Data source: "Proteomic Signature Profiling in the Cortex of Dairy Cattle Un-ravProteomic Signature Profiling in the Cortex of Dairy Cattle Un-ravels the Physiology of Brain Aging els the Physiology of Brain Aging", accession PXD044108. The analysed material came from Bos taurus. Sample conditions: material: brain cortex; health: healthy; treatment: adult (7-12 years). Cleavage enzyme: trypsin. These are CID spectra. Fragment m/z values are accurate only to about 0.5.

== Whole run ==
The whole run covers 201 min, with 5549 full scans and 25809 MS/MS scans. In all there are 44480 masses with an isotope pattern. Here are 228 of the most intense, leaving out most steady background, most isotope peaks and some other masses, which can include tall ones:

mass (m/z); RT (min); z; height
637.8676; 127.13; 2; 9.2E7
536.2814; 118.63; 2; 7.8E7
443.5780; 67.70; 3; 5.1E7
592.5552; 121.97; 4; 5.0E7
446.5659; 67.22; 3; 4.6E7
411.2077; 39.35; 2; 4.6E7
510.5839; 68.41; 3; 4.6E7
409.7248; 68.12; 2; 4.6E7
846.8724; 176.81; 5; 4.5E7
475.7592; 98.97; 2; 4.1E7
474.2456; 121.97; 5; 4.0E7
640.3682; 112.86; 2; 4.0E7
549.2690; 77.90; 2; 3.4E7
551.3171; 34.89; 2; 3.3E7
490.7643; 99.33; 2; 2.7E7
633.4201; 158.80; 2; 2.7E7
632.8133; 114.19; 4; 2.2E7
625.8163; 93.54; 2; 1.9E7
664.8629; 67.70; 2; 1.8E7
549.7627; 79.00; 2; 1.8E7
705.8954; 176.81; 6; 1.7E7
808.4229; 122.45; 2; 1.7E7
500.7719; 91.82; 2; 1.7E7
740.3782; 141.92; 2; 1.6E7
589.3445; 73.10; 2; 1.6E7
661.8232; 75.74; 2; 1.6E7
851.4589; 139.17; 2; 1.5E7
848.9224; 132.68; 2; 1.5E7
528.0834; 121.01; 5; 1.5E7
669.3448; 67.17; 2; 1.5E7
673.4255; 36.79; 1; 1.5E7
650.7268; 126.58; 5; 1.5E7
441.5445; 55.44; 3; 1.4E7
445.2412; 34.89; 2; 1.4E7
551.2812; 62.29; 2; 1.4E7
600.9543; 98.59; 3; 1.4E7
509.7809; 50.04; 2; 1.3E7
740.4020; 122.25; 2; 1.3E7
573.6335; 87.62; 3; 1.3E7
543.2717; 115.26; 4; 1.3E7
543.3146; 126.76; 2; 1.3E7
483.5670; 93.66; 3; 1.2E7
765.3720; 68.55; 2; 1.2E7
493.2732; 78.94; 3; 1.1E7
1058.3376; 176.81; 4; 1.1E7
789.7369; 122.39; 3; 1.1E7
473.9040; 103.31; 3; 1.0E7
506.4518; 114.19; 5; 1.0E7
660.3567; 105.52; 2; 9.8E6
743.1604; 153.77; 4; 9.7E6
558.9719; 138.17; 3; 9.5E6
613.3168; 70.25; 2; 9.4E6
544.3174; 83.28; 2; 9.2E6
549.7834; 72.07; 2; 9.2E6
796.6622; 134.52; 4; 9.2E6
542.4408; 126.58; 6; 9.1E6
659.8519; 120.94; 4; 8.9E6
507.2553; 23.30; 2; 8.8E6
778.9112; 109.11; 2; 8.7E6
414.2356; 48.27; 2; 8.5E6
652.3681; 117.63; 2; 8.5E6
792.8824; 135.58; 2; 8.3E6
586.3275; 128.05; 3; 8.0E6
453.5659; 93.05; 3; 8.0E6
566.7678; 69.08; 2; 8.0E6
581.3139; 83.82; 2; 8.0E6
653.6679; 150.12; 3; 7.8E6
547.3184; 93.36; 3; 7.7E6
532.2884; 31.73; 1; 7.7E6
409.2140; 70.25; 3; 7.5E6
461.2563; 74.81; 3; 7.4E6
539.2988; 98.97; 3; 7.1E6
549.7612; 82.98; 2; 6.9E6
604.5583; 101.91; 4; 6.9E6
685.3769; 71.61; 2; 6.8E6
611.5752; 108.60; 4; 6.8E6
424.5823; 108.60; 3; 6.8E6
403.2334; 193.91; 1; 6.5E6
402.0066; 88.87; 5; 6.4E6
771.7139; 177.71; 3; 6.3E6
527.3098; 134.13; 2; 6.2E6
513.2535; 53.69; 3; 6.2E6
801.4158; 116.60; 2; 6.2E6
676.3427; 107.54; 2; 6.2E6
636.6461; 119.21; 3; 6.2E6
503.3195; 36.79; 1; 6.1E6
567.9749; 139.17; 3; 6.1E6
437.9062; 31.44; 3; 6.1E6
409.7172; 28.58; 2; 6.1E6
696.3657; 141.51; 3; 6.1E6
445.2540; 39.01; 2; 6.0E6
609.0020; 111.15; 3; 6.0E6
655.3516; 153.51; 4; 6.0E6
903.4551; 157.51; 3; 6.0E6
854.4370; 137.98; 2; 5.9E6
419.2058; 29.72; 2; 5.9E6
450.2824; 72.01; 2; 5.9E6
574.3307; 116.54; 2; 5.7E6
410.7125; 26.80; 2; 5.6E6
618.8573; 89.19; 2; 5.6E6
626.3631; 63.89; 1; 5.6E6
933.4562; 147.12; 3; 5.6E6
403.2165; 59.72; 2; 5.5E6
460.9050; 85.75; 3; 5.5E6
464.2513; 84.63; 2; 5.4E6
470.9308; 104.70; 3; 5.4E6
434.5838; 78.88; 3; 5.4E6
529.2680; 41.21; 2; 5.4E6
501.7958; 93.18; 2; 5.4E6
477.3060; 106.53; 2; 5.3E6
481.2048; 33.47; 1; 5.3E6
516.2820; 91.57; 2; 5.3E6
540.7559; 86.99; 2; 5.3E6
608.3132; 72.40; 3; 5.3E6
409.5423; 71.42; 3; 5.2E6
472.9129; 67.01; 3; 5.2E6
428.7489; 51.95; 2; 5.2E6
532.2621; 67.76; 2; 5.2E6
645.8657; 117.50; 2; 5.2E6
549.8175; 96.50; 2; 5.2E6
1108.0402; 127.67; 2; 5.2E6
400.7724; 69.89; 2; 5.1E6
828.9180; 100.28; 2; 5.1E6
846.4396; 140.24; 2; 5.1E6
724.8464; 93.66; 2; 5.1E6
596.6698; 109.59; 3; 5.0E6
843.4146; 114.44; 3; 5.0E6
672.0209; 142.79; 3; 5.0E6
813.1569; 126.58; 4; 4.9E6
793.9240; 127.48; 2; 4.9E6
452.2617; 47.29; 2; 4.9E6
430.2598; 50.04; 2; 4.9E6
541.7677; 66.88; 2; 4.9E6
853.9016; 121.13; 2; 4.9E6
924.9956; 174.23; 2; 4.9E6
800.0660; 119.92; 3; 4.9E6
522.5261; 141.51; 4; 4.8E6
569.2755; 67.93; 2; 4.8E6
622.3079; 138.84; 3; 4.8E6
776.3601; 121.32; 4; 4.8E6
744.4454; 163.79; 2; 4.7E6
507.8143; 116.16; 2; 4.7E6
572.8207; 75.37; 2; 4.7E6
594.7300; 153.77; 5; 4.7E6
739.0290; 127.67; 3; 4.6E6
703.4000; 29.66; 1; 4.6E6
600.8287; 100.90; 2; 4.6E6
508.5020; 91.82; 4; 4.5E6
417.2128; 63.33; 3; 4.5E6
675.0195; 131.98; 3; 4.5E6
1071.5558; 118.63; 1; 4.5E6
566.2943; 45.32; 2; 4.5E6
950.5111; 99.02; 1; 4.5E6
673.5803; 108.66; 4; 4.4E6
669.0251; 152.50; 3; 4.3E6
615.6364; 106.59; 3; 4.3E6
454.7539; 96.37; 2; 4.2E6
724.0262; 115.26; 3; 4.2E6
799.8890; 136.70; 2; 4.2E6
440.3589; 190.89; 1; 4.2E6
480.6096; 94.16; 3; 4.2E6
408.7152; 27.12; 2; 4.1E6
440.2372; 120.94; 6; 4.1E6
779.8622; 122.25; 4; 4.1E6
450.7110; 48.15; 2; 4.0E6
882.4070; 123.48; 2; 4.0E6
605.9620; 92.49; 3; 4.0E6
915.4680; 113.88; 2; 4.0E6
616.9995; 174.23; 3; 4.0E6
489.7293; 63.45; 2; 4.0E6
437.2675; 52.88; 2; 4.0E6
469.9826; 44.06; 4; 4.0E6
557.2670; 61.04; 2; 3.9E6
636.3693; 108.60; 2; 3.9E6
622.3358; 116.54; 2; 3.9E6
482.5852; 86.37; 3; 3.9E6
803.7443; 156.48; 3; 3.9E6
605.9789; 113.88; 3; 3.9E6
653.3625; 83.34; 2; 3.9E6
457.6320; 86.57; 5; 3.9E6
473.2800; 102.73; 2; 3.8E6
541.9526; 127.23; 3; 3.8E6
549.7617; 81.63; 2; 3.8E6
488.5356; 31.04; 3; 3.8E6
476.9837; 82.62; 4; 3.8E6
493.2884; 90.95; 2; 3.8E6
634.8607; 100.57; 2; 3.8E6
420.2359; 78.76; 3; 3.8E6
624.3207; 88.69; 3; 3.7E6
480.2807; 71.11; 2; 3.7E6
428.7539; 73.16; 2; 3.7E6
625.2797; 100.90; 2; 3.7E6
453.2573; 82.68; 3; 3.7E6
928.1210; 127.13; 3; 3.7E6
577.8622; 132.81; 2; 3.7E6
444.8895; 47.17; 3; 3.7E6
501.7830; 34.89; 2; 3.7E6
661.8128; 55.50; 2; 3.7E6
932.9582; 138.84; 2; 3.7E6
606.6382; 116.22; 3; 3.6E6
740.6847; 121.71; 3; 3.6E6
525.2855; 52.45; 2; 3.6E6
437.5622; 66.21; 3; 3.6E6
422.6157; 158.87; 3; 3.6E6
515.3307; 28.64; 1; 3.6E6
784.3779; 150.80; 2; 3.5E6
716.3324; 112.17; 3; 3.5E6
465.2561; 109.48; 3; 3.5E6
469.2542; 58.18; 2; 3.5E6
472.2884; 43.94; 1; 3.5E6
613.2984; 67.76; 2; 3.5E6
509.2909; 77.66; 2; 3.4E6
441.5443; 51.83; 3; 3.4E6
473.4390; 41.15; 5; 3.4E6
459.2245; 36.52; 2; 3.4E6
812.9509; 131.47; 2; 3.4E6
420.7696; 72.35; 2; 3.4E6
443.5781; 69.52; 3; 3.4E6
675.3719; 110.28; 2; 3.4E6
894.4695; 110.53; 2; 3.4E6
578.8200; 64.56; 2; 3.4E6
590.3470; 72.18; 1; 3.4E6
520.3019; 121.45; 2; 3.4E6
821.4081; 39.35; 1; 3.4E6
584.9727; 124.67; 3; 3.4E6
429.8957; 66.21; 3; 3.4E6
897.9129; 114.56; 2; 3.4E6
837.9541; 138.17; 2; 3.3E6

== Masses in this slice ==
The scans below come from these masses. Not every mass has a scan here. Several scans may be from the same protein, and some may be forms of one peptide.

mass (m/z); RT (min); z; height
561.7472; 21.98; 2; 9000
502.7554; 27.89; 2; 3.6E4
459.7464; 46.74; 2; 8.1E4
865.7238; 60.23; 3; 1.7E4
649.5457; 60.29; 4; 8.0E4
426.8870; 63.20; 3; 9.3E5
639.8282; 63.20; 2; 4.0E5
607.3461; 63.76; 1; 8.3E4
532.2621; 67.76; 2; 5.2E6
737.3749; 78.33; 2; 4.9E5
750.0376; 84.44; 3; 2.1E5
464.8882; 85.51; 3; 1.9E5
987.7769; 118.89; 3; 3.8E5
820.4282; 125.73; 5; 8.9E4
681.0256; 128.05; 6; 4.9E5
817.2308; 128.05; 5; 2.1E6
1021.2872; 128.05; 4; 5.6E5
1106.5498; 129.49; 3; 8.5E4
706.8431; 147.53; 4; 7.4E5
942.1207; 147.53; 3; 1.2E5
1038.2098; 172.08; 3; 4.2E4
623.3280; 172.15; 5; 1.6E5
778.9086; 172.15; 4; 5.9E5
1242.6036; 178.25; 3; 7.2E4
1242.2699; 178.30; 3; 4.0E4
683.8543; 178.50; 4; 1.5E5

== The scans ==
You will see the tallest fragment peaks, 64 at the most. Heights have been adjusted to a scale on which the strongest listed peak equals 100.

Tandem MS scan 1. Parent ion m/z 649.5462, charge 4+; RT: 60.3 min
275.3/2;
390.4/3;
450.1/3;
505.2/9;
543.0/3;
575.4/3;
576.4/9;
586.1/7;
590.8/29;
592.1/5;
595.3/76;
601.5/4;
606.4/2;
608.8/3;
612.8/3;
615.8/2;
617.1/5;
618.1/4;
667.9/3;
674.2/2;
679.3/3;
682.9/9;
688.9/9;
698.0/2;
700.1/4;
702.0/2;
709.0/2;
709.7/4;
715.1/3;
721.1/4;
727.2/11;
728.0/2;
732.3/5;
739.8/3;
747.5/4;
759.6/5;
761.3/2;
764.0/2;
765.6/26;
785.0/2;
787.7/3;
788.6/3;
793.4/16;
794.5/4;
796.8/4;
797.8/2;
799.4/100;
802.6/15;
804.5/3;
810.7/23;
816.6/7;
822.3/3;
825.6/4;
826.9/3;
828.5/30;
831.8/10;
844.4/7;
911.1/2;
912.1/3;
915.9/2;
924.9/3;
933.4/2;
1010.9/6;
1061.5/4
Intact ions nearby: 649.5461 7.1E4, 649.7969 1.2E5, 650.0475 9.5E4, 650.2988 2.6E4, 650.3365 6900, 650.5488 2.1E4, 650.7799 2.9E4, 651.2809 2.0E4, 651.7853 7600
Candidate peptides: {"LSTDDLKTEEEGKTDGEGNADDGAK": "99%"}
From: Sodium channel regulatory subunit beta-2 (SCN2B, E1B757)
Labelled peaks: y23+++ = 799.4 | y24+++ = 828.5 | b14-H2O++ or y22+++ = 765.6 | y23-H2O+++ or b23+++ = 793.4 | y21+++ = 727.2 | b15++ = 831.8 | y6 = 576.4 | y5 = 505.2 | y20-H2O+++ = 682.9 | y20+++ = 688.9 | y8 = 747.5 | y18++ = 912.1 | y12++ = 575.4 | y14++ = 667.9 | y4 = 390.4 | y3 = 275.3 | y10 = 933.4

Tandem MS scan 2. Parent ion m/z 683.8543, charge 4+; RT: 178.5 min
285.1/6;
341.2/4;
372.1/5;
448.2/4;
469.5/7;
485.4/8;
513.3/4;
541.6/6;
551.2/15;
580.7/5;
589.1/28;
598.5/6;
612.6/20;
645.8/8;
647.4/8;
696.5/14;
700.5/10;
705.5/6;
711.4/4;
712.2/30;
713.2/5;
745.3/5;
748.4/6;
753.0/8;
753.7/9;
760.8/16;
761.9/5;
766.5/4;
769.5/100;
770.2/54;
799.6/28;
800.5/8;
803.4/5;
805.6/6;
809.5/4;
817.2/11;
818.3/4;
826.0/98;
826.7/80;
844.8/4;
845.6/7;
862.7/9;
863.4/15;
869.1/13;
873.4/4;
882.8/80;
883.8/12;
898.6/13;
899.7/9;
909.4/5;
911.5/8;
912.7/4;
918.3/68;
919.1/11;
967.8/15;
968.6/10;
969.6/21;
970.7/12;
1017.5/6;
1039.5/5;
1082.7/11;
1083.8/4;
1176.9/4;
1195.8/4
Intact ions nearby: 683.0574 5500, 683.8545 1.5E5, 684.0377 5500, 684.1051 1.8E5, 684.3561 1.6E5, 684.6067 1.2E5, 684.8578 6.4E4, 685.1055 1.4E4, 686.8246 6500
Candidate peptides: {"(ac)-SELEKAVVALIDVFHQYSGREGDK": "99%"}
From: Protein S100-B (S100B, P02638)
Labelled peaks: y13++ = 769.5 | y14++ = 826.0 | y15++ = 882.8 | y16++ = 918.3 | y12++ = 712.2 | y10++ or y15+++ = 589.1 | b7 = 799.6 | b9 = 969.6 | y16+++ = 612.6 | y14+++ = 551.2 | y17++ = 967.8 | b8 = 898.6 | b9 M+1 = 970.7 | b10 = 1082.7 | y14-H2O++ = 817.2 | b6 = 700.5 | b8 M+1 = 899.7 | y8 = 911.5 | b7 M+1 = 800.5 | b9++ = 485.4 | b11++ = 598.5 | b13++ = 705.5 | y7 = 748.4 | y9 = 1039.5 | b3 = 372.1 | b10 M+1 = 1083.8 | y4 = 448.2 | y8 M+1 = 912.7 | b11 = 1195.8

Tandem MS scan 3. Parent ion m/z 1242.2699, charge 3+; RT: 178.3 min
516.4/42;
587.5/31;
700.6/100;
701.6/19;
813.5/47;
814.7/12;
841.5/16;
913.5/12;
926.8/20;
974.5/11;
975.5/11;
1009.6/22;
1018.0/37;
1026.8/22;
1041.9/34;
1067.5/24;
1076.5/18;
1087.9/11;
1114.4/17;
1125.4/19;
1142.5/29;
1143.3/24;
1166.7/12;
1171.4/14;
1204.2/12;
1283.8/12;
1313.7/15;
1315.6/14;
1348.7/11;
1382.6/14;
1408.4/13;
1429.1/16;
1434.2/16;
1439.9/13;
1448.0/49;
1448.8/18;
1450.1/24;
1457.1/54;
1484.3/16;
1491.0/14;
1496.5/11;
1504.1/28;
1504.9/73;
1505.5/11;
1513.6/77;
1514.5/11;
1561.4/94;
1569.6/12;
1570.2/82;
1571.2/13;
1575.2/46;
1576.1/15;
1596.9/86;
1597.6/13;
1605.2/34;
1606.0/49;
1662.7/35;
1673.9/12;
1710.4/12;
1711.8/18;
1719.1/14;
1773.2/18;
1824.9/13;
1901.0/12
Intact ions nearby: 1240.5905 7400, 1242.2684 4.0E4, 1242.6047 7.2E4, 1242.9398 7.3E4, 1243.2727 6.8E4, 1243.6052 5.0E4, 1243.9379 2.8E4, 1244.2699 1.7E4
Candidate peptides: {"EIYC(cam)HMTC(cam)ATDTNNIQVVFDAVTDIIIANNLR": "99%"}
From: Guanine nucleotide-binding protein G(o) subunit alpha (GNAO1, P08239)
Labelled peaks: y6 = 700.6 | b26++ = 1513.6 | b25++ = 1457.1 | b25-H2O++ = 1448.0 | y7 = 813.5 | y14 = 1575.2 | y4 = 516.4 | b29++ = 1662.7 | y9 = 1041.9 | b28++ = 1605.2 | y5 = 587.5 | b17++ = 1026.8 | y8 = 926.8 | y6 M+1 = 701.6 | y16 = 1773.2 | b14 = 1711.8 | y14 M+1 = 1576.1 | b11 = 1382.6 | b15 = 1824.9 | b9 = 1166.7 | y15 = 1673.9 | b30-H2O++ = 1710.4

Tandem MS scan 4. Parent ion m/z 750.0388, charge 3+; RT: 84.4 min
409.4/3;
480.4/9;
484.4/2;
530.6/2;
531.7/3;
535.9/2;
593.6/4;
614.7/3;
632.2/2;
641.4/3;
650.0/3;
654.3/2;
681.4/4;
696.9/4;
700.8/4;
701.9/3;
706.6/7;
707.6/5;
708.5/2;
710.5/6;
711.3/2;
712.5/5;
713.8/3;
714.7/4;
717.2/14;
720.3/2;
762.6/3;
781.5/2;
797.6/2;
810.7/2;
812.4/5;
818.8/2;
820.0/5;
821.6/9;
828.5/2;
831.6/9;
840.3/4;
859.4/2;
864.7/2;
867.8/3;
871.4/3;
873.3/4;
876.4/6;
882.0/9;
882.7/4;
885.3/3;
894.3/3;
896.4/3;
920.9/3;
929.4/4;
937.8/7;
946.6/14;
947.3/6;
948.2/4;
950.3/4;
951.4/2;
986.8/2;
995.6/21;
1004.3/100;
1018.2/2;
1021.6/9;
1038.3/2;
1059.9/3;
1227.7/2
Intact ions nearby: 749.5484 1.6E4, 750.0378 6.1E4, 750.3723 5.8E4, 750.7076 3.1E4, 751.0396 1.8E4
Candidate peptides: {"LQDETNQRLEAENNLAAYR": "99%"}
From: Glial fibrillary acidic protein (GFAP, Q28115)
Labelled peaks: y17++ = 1004.3 | y16++ = 946.6 | y15++ = 882.0 | y4 = 480.4 | y7 = 821.6 | y14++ = 831.6 | y9 = 1021.6 | y12++ = 710.5 | b11++ = 650.0 | y3 = 409.4 | b10 = 1227.7

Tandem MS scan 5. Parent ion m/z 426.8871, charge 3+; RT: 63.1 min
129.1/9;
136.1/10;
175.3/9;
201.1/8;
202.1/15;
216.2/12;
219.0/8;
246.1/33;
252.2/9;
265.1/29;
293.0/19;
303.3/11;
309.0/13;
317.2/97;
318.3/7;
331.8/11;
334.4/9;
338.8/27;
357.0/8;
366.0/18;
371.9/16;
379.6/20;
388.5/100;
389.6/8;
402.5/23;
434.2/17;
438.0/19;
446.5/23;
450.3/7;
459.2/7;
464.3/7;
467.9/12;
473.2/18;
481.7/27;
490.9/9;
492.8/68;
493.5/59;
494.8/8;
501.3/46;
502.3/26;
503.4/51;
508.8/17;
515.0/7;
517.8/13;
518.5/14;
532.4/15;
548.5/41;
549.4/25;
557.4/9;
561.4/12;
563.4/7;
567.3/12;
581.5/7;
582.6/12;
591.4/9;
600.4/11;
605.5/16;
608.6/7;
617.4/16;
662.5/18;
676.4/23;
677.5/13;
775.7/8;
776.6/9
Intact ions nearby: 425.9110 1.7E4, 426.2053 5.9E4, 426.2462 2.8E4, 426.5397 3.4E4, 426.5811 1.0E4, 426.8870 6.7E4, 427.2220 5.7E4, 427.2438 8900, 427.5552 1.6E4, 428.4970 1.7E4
Candidate peptides: {"SKFADLNDAAAR": "99%"}
From: Glial fibrillary acidic protein (GFAP, Q28115)
Labelled peaks: y4 = 388.5 | y3 = 317.2 | y5 = 503.4 | y2 = 246.1 | b9++ = 481.7 | b8++ = 446.5 | b6 = 662.5 | y7++ = 366.0 | b4 = 434.2 | y6 = 617.4 | y10++ or b5-NH3 = 532.4 | b2 = 216.2 | b6++ = 331.8 | y1 = 175.3 | b7 = 776.6 | y4 M+1 = 389.6 | y9++ = 459.2

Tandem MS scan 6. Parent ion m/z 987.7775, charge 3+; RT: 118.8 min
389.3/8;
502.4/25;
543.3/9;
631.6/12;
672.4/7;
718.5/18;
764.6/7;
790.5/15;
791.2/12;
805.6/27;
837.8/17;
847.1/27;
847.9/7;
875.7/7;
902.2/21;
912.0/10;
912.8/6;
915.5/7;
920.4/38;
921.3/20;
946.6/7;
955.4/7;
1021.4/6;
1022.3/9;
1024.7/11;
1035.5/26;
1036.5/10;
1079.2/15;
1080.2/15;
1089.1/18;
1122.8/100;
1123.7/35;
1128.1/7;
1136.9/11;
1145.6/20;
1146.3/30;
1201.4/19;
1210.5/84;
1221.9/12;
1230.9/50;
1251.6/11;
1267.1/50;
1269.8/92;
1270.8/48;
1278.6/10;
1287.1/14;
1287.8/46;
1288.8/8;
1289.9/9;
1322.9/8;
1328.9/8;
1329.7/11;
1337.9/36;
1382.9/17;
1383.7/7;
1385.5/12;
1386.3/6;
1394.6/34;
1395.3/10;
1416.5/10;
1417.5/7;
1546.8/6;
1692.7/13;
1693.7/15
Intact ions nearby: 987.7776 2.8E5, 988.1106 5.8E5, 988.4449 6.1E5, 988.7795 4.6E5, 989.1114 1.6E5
Candidate peptides: {"DGEQIENEEDEKYLFSDDSSELTIR": "99%"}
From: Neural cell adhesion molecule 1 (NCAM1, P31836)
Labelled peaks: y10 or b19++ = 1122.8 | y11 = 1269.8 | y20++ = 1210.5 | b21++ = 1230.9 | y11 M+1 = 1270.8 | y8 or b15++ = 920.4 | b23++ = 1337.9 | b24++ = 1394.6 | b14++ = 847.1 | y7 = 805.6 | y9 = 1035.5 | y4 = 502.4 | y15++ = 902.2 | y19++ = 1145.6 | y6 = 718.5 | y12 = 1382.9 | y14++ or b14-H2O++ = 837.8 | b14 M+1 = 1693.7 | b18++ = 1079.2 | b13++ = 790.5 | b22++ = 1287.1 | b14 = 1692.7 | y5 = 631.6 | y11-H2O = 1251.6 | b12 = 1416.5 | y9 M+1 = 1036.5 | y23++ = 1395.3 | b5 = 543.3 | y3 = 389.3 | b23-H2O++ = 1328.9 | b8 = 915.5 | b6 = 672.4 | y12 M+1 = 1383.7 | b12 M+1 = 1417.5 | b17++ = 1021.4

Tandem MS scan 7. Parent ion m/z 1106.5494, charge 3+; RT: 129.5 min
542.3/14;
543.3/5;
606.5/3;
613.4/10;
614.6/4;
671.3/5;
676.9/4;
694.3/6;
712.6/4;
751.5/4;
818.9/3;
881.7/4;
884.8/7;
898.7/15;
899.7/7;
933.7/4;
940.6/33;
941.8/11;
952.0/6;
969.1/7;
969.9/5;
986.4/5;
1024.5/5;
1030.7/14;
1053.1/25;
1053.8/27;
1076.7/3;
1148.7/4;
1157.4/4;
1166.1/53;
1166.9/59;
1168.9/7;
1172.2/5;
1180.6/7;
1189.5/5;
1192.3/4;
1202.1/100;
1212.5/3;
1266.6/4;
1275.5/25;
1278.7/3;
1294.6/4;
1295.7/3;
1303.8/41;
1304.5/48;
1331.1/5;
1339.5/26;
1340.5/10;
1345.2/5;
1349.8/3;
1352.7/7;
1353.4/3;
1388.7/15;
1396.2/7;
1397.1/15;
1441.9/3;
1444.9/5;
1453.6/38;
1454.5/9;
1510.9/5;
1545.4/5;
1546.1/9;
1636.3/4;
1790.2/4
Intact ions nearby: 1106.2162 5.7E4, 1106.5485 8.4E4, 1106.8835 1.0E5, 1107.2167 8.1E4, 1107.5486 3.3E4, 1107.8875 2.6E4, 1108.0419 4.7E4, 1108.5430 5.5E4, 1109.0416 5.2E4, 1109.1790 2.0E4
Candidate peptides: {"VQALNDAGFAPEPAAVMGHSGEDLPMVAPGNVR": "90%"}
From: Neuronal cell adhesion molecule (NRCAM, A0A3Q1M3L7)
Labelled peaks: y24++ = 1202.1 | y23++ = 1166.1 | y26++ or b26++ = 1303.8 | y29++ = 1453.6 | y9 = 940.6 | y10 = 1053.8 | y27++ = 1339.5 | y25++ = 1275.5 | y21++ = 1053.1 | y28++ = 1397.1 | b28++ = 1388.7 | b9-H2O = 898.7 | y5 = 542.3 | y9 M+1 = 941.8 | y6 = 613.4 | y31++ = 1546.1 | b9-H2O M+1 = 899.7 | y19++ = 969.1 | y5 M+1 = 543.3 | b8-H2O = 751.5 | y6 M+1 = 614.6 | y18++ = 933.7 | y14 = 1441.9 | b27++ = 1353.4

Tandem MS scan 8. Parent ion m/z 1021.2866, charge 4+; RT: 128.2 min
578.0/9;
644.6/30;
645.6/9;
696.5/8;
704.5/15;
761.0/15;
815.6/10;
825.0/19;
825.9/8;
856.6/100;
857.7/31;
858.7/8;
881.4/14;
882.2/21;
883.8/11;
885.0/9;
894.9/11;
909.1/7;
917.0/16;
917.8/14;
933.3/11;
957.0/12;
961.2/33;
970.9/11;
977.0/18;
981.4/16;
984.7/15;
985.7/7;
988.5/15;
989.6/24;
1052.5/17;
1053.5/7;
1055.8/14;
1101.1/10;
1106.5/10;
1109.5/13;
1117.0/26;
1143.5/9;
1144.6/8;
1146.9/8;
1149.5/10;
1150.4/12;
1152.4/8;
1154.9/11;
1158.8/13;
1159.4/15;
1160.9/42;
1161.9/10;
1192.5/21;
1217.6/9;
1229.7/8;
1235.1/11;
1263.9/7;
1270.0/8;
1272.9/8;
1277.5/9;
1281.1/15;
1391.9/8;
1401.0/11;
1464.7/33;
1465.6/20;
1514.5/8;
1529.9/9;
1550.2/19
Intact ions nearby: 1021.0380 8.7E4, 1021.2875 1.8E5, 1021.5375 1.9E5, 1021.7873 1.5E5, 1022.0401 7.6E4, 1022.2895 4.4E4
Candidate peptides: {"KIHEEEVRELQEQLAQ(deam)QQVHVEMDVAKPDLTAALR": "50%", "KIHEEEVRELQEQLAQQQ(deam)VHVEMDVAKPDLTAALR": "20%", "KIHEEEVRELQEQLAQQ(deam)QVHVEMDVAKPDLTAALR": "15%", "KIHEEEVRELQEQLAQQQVHVEMDVAKPDLTAALR isolated at M+1": "10%"}
From: Glial fibrillary acidic protein (GFAP, Q28115)
Labelled peaks for the leading candidate: y8 = 856.6 | y21++ = 1160.9 | b24++ = 1464.7 | y8 M+1 = 857.7 | y6 = 644.6 | y31+++ = 1192.5 | b13++ = 825.0 | b26++ = 1550.2 | b15++ = 917.0 | b19++ = 1159.4 | b12++ = 761.0 | y9 = 984.7 | y10 = 1055.8 | b18++ = 1109.5 | y13 = 1401.0 | y11 = 1154.9 | y17++ = 933.3 | y16++ = 883.8 | y29+++ = 1106.5 | y22++ = 1217.6 | y14 = 1529.9 | y6 M+1 = 645.6 | b21++ = 1277.5 | y11++ = 578.0 | b11++ = 696.5 | b11 = 1391.9 | y21-H2O++ = 1152.4 | y12 = 1270.0 | b25++ = 1514.5 | y23-H2O++ = 1272.9 | y9 M+1 = 985.7 | b10 = 1263.9

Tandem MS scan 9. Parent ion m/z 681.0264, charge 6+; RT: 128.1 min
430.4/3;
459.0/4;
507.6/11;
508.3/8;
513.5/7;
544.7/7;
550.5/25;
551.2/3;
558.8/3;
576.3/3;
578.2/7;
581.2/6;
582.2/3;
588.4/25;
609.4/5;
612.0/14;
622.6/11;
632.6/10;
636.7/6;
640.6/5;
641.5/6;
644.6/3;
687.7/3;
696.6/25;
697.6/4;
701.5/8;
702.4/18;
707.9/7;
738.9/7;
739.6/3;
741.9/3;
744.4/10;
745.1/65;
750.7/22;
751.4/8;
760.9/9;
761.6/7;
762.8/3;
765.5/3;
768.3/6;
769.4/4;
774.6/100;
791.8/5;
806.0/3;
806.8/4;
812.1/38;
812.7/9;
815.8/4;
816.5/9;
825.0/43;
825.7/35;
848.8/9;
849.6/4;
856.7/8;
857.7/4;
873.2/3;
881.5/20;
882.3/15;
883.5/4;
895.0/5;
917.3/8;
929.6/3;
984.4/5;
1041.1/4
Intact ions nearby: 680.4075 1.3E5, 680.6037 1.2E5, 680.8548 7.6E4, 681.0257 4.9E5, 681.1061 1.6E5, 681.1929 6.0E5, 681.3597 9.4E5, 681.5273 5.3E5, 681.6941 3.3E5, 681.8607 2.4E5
Candidate peptides: {"KIHEEEVRELQEQLAQQQVHVEMDVAKPDLTAALR": "99%"}
From: Glial fibrillary acidic protein (GFAP, Q28115)
Labelled peaks: b13++ = 825.0 | y22+++ = 812.1 | b11++ = 696.6 | y20+++ = 750.7 | b14++ = 881.5 | y17+++ = 622.6 | b10++ = 632.6 | b12++ = 760.9 | b15++ = 917.3 | b4 = 508.3 | y9 = 984.4 | y4 = 430.4

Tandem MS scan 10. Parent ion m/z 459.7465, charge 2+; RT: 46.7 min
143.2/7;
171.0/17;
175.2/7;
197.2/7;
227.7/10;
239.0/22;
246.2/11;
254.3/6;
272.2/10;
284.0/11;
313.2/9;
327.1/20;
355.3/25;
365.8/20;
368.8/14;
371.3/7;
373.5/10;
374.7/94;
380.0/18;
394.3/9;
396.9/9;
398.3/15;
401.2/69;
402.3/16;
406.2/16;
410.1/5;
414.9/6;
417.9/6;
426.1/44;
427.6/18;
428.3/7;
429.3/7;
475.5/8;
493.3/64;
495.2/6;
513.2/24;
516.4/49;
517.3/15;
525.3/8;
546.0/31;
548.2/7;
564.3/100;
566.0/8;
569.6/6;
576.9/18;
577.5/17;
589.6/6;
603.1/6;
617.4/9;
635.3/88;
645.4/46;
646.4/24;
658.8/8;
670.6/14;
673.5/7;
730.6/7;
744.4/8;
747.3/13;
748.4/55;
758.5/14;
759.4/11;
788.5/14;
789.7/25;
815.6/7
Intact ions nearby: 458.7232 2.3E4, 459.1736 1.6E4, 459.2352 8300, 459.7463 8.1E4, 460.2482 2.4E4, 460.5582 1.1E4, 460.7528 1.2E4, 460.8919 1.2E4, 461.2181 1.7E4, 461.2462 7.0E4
Candidate peptides: {"AVLAASC(cam)AR": "99%"}
From: Protein THEM6 (THEM6, A6H707)
Labelled peaks: y5 = 564.3 | y7++ = 374.7 | y6 = 635.3 | y4 = 493.3 | y7 = 748.4 | b5 = 426.1 | b4 = 355.3 | b6 = 513.2 | b2 = 171.0 | y3 = 406.2 | y2 = 246.2 | b3 = 284.0 | b8 = 744.4 | a2 = 143.2 | y1 = 175.2 | b7 = 673.5 | b6-H2O = 495.2

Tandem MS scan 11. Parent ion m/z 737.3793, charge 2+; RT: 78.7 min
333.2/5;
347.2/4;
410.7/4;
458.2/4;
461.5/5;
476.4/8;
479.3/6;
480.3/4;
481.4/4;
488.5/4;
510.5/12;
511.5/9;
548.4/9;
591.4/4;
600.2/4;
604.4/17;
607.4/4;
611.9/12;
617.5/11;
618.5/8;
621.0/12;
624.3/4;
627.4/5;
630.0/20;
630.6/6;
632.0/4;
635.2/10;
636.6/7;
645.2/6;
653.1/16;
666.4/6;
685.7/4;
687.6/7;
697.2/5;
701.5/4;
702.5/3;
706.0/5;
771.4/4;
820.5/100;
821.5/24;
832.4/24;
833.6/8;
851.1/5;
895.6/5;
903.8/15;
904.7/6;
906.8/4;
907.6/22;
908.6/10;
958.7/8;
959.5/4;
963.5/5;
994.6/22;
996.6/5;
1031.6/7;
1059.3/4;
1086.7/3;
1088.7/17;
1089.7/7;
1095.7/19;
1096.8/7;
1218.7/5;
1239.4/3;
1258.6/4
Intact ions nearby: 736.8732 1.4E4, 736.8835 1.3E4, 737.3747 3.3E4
Candidate peptides: {"LAAEGQAIDGAELSK isolated at M+1": "65%", "LAAEGQ(deam)AIDGAELSK": "20%"}
The 1 Da shift has two readings: isotope or deamidation.
From: WD repeat-containing protein 37 (WDR37, A0ABI0NSG5)
Labelled peaks for the leading candidate: y8 = 832.4 | y6 = 604.4 | y11 = 1088.7 | y9 = 903.8 | y4 = 476.4 | y8 M+1 = 833.6 | y10 = 1031.6 | y11 M+1 = 1089.7 | y9 M+1 = 904.7 | y3 = 347.2 | y7-H2O = 701.5

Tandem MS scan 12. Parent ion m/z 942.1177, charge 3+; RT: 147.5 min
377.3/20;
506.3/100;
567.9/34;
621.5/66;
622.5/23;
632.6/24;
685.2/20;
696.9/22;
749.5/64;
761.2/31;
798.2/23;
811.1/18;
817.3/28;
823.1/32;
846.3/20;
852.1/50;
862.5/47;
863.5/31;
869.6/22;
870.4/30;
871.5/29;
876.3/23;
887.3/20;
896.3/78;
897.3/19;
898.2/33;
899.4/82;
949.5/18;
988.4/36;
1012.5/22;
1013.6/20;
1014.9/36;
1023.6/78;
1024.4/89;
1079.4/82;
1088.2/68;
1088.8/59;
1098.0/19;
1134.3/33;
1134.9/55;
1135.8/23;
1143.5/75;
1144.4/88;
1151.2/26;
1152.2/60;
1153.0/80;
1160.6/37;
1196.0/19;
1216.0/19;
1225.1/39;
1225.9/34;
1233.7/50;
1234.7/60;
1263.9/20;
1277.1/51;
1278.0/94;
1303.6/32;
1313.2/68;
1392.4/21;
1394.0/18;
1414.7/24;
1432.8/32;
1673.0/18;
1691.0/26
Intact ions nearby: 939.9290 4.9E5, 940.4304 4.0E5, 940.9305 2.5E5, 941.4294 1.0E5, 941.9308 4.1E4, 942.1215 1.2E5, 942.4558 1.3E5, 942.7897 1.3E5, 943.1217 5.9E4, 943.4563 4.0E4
Candidate peptides: {"EAASYQEALARLEEEGQSLKDEMAR": "99%"}
From: Glial fibrillary acidic protein (GFAP, Q28115)
Labelled peaks: y4 = 506.3 | y24+++ = 899.4 | y18++ = 1023.6 | y15++ = 896.3 | y19++ = 1088.2 | y5 or y16+++ = 621.5 | y6 = 749.5 | y20++ = 1152.2 | y22++ = 1277.1 | y22+++ = 852.1 | y21++ = 1233.7 | y7 = 862.5 | y17++ = 988.4 | y10++ = 567.9 | b13 = 1432.8 | y21+++ = 823.1 | y7 M+1 = 863.5 | b15 = 1691.0 | b21-H2O++ = 1151.2 | b13-H2O = 1414.7 | y11++ = 632.6 | y12++ = 696.9 | b15++ = 846.3 | y3 = 377.3 | y15-H2O++ = 887.3 | b22-H2O++ or b22-NH3++ = 1216.0 | y8 = 949.5

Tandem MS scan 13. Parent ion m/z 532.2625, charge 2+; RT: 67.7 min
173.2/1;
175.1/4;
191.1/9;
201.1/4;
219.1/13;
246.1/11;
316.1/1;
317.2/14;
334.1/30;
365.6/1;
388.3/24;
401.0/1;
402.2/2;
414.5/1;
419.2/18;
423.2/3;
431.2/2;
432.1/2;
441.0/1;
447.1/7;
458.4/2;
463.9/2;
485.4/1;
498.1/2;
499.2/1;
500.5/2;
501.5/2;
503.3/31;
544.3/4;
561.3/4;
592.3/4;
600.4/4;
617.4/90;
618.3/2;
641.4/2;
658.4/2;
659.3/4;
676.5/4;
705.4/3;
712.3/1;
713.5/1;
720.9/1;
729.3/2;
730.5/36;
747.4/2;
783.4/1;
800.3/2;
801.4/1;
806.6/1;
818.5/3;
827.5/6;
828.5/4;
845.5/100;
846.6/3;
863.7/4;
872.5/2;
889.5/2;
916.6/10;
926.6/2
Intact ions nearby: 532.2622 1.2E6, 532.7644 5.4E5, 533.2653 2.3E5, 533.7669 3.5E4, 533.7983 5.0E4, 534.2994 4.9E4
Compared with scan 5, the neutral mass is about 215.13 Da lighter. Recurring here: that scan's y1, y2, y3, y4, y5 and y6. Shifted by that mass: scan 5's b4 to 219.1 (b2 here), b6 to 447.1 (b4 here), b7 to 561.3 (b5 here).
Candidate peptides: {"FADLNDAAAR": "99%"}
From: Glial fibrillary acidic protein (GFAP, Q28115)
Labelled peaks: y8 = 845.5 | y6 = 617.4 | y7 = 730.5 | y5 = 503.3 | b3 = 334.1 | y4 = 388.3 | a4 = 419.2 | y3 = 317.2 | b2 = 219.1 | y2 = 246.1 | y9 = 916.6 | a2 = 191.1 | b4 = 447.1 | y8-H2O = 827.5 | b6-NH3 = 659.3 | b5 = 561.3 | b6 = 676.5 | b5-NH3 = 544.3 | b2-H2O = 201.1 | y1 = 175.1 | y6-NH3 = 600.4 | y8++ = 423.2 | y8 M+1 = 846.6 | b8 = 818.5 | b9 = 889.5 | b8-H2O = 800.3 | b7-H2O = 729.3 | y6 M+1 = 618.3

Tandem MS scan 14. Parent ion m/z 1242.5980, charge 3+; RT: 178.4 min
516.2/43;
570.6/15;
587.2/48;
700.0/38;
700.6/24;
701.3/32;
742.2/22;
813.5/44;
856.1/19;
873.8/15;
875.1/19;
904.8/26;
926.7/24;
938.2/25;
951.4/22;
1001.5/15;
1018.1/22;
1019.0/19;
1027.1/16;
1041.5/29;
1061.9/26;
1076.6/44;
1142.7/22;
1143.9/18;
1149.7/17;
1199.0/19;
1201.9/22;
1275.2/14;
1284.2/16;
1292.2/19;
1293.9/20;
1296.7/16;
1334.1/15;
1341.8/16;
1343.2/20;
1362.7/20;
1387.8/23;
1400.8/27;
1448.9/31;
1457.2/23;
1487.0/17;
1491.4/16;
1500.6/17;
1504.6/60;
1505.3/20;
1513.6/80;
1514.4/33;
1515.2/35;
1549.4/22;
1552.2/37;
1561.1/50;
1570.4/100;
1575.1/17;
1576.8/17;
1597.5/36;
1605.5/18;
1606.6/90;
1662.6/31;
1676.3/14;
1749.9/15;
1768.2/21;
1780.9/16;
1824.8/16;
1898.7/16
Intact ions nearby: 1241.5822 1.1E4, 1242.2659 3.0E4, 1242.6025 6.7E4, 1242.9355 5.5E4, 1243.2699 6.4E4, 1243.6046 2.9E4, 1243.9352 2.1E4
Candidate peptides: {"EIYC(cam)HMTC(cam)ATDTNNIQ(deam)VVFDAVTDIIIANNLR": "40%", "EIYC(cam)HMTC(cam)ATDTNN(deam)IQVVFDAVTDIIIANNLR": "25%", "EIYC(cam)HMTC(cam)ATDTN(deam)NIQVVFDAVTDIIIANNLR": "20%"}
Localization is not certain.
From: Guanine nucleotide-binding protein G(o) subunit alpha (GNAO1, P08239)
Labelled peaks for the leading candidate: b27++ = 1570.4 | b26++ = 1513.6 | b26-H2O++ = 1504.6 | y5 = 587.2 | y7 = 813.5 | b18++ = 1076.6 | y4 = 516.2 | b13 = 1597.5 | b29++ = 1662.6 | y9 = 1041.5 | b24++ = 1400.8 | y6 = 700.6 | y8 = 926.7 | b25++ = 1457.2 | b12++ = 742.2 | y17++ = 951.4 | y10 = 1142.7 | b17-H2O++ = 1018.1 | b23++ = 1343.2 | b15 = 1824.8 | b17++ = 1027.1 | b23-H2O++ = 1334.1

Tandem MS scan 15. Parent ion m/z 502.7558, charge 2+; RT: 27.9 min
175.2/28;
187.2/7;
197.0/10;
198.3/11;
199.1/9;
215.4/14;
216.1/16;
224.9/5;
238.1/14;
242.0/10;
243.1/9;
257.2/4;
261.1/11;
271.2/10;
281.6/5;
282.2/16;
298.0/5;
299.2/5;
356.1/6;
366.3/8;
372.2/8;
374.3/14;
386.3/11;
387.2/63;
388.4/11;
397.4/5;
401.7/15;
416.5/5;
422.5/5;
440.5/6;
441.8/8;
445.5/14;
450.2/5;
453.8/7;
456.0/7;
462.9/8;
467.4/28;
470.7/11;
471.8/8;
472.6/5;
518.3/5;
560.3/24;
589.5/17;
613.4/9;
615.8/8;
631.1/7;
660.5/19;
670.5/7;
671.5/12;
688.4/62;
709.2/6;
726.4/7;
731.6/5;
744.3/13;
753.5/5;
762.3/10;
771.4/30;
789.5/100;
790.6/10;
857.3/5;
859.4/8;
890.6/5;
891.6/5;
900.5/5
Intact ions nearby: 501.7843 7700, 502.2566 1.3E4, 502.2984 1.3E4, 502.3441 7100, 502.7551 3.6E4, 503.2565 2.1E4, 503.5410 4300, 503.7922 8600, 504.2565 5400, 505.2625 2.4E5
Candidate peptides: {"SQTQADLNK": "99%"}
From: Spectrin beta chain (SPTB, F1MKE9)
Labelled peaks: y7 = 789.5 | y6 = 688.4 | y7-H2O = 771.4 | y5 = 560.3 | b2 = 216.1 | y3 = 374.3 | b7 = 744.3 | y2 = 261.1 | y7 M+1 = 790.6 | b6-H2O = 613.4 | b7-H2O = 726.4 | b3-H2O = 299.2 | y8-NH3 = 900.5

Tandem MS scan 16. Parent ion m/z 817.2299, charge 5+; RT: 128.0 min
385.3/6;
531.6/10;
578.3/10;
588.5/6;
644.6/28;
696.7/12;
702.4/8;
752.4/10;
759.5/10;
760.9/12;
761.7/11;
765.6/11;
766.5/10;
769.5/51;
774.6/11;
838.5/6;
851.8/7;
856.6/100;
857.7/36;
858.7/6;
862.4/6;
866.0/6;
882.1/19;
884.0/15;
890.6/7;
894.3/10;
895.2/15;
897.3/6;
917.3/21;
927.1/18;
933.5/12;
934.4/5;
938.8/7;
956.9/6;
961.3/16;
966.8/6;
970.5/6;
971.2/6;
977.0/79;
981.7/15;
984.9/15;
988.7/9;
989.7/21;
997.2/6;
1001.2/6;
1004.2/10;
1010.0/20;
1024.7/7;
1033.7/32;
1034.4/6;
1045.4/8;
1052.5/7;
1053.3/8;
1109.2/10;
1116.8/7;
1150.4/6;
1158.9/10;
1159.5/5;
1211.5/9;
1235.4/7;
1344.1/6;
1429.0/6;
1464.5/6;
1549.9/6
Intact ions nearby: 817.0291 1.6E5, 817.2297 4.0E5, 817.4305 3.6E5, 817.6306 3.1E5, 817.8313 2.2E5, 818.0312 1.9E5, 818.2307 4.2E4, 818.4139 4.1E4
Candidate peptides: {"KIHEEEVRELQEQ(deam)LAQQQVHVEMDVAKPDLTAALR": "45%", "KIHEEEVRELQ(deam)EQLAQQQVHVEMDVAKPDLTAALR": "20%", "KIHEEEVRELQEQLAQQQVHVEMDVAKPDLTAALR isolated at M+1": "10%", "KIHEEEVR(cit)ELQEQLAQQQVHVEMDVAKPDLTAALR": "5%"}
From: Glial fibrillary acidic protein (GFAP, Q28115)
Labelled peaks for the leading candidate: y8 = 856.6 | b24+++ = 977.0 | y8 M+1 = 857.7 | b26+++ = 1033.7 | y6 = 644.6 | b25+++ = 1010.0 | b14++ = 882.1 | y16++ = 884.0 | b16++ = 981.7 | y9 = 984.9 | b22+++ = 895.2 | b11++ = 696.7 | b12++ = 760.9 | y14++ = 765.6 | y7 = 759.5 | y5 = 531.6 | y11++ = 578.3 | y8-H2O = 838.5 | y18++ = 997.2 | b26++ = 1549.9 | y9-H2O = 966.8 | b19++ = 1159.5

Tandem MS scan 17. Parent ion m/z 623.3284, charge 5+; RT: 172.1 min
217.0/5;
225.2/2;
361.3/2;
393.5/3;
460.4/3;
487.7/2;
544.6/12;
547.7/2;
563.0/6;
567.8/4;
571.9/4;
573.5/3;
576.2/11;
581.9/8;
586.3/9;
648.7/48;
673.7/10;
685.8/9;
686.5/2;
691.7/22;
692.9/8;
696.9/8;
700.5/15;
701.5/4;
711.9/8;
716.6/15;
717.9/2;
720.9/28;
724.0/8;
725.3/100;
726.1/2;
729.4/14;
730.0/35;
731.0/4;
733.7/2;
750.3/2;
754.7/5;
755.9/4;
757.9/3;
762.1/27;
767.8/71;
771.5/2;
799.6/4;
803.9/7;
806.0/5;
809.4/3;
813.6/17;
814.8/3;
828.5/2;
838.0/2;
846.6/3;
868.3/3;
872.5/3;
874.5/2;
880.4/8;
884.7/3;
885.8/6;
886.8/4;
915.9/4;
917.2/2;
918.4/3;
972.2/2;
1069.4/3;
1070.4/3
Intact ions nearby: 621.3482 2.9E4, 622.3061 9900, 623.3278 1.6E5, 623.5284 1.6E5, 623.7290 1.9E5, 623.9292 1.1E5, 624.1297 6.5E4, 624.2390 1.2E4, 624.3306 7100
Candidate peptides: {"SELKELINNELSHFLEEIKEQEVVDK": "99%"}
From: Protein S100-B (S100B, P02638)
Labelled peaks: y19+++ = 767.8 | y16+++ = 648.7 | y12++ = 730.0 | y17+++ = 691.7 | b7 = 813.6 | b6 = 700.5 | y18+++ = 729.4 | y9++ = 544.6 | y11++ = 673.7 | b10++ = 586.3 | b2 = 217.0 | b6 M+1 = 701.5 | y4 = 460.4 | y7 = 846.6 | b7 M+1 = 814.8 | b15++ = 884.7 | y3 = 361.3

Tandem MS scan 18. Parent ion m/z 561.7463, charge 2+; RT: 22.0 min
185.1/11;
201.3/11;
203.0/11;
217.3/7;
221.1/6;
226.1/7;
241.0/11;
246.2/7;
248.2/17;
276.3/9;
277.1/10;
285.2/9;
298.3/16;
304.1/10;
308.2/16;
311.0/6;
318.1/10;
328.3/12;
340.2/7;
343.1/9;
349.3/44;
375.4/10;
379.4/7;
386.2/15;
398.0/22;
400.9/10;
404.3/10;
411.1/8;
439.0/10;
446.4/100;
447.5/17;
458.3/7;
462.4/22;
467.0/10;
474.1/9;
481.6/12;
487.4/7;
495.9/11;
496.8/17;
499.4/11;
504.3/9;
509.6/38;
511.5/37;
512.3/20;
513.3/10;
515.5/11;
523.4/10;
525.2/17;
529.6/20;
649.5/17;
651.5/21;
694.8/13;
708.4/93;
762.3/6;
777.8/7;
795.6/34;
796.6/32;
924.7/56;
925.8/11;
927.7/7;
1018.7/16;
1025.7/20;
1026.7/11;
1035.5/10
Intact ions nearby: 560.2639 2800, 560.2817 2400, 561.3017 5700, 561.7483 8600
Candidate peptides: {"PTESGSC(cam)SAAR": "99%"}
From: WD repeat-containing protein 37 (WDR37, A0ABI0NSG5)
Labelled peaks: y7 = 708.4 | y9 = 924.7 | y8 = 795.6 | y6 = 651.5 | y10 = 1025.7 | b3 = 328.3 | y9 M+1 = 925.8 | y10 M+1 = 1026.7

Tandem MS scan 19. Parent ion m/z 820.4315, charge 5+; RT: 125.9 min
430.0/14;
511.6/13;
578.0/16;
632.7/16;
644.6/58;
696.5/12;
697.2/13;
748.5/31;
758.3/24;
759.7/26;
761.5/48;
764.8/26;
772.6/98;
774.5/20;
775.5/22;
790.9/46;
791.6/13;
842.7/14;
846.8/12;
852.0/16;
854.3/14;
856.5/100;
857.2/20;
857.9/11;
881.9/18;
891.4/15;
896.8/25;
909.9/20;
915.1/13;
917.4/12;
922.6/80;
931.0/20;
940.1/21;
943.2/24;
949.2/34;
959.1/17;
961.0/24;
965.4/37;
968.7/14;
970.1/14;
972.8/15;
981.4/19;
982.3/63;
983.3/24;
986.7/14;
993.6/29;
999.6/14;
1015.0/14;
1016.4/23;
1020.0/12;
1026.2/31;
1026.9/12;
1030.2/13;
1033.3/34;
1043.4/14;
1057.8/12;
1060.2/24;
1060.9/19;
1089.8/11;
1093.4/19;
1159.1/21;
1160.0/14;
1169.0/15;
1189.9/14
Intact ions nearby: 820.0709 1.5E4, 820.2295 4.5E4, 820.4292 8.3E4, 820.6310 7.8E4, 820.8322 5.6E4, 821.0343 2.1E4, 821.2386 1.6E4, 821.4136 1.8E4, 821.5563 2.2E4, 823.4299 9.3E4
Candidate peptides: {"KIHEEEVRELQ(deam)EQLAQQQVHVEM(ox)DVAKPDLTAALR": "25%", "KIHEEEVR(cit)ELQEQLAQQQVHVEM(ox)DVAKPDLTAALR": "25%", "KIHEEEVRELQEQLAQQQVHVEM(ox)DVAKPDLTAALR isolated at M+1": "15%", "KIHEEEVRELQEQ(deam)LAQQQVHVEM(ox)DVAKPDLTAALR": "10%"}
From: Glial fibrillary acidic protein (GFAP, Q28115), if the peptide is right
Labelled peaks for the leading candidate: y8 = 856.5 | y6 = 644.6 | b12++ = 761.5 | b6-H2O = 748.5 | y7 = 759.7 | b10++ = 632.7 | y21++ = 1169.0 | b8++ = 511.6 | b11++ = 697.2

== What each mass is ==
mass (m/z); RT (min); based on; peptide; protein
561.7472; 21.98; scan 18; PTESGSC(cam)SAAR; WDR37
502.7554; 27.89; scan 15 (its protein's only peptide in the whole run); SQTQADLNK; SPTB (rests on one peptide)
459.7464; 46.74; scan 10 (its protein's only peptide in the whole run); AVLAASC(cam)AR; THEM6 (rests on one peptide)
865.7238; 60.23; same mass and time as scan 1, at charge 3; LSTDDLKTEEEGKTDGEGNADDGAK; SCN2B
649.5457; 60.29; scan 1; LSTDDLKTEEEGKTDGEGNADDGAK; SCN2B
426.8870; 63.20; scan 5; SKFADLNDAAAR; GFAP
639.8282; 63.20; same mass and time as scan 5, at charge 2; SKFADLNDAAAR; GFAP
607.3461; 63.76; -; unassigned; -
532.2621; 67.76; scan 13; FADLNDAAAR; GFAP
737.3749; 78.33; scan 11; LAAEGQAIDGAELSK isolated at M+1 (uncertain); WDR37
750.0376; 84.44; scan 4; LQDETNQRLEAENNLAAYR; GFAP
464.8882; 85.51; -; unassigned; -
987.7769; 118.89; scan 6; DGEQIENEEDEKYLFSDDSSELTIR; NCAM1
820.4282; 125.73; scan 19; KIHEEEVRELQ(deam)EQLAQQQVHVEM(ox)DVAKPDLTAALR (only a guess); GFAP, if the peptide is right
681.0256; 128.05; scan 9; KIHEEEVRELQEQLAQQQVHVEMDVAKPDLTAALR; GFAP
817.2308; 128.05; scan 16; KIHEEEVRELQEQ(deam)LAQQQVHVEMDVAKPDLTAALR (modification uncertain); GFAP
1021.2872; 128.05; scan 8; KIHEEEVRELQEQLAQ(deam)QQVHVEMDVAKPDLTAALR (modification uncertain); GFAP
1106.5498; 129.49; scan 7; VQALNDAGFAPEPAAVMGHSGEDLPMVAPGNVR; NRCAM
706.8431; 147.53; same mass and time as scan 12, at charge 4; EAASYQEALARLEEEGQSLKDEMAR; GFAP
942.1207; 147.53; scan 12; EAASYQEALARLEEEGQSLKDEMAR; GFAP
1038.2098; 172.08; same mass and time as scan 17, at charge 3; SELKELINNELSHFLEEIKEQEVVDK; S100B
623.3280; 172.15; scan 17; SELKELINNELSHFLEEIKEQEVVDK; S100B
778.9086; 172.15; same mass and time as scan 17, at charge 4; SELKELINNELSHFLEEIKEQEVVDK; S100B
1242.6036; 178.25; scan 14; EIYC(cam)HMTC(cam)ATDTNNIQ(deam)VVFDAVTDIIIANNLR (site uncertain); GNAO1
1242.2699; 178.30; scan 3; EIYC(cam)HMTC(cam)ATDTNNIQVVFDAVTDIIIANNLR; GNAO1
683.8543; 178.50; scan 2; (ac)-SELEKAVVALIDVFHQYSGREGDK; S100B

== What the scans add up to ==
- Scans 2 and 17: 2 peptides of Protein S100-B (S100B, P02638). These scans cover residues 2-25 and 31-56 of its 92 residues.
- Scans 4, 5, 8, 9, 12, 13 and 16: 5 peptides of Glial fibrillary acidic protein (GFAP, Q28115). These scans cover residues 151-169, 198-232, 255-266 and 316-340 of its 428 residues. Scan 19 may belong here too.
- Scans 11 and 18: 2 peptides of WD repeat-containing protein 37 (WDR37, A0ABI0NSG5). These scans cover residues 2-12 and 90-104 of its 493 residues.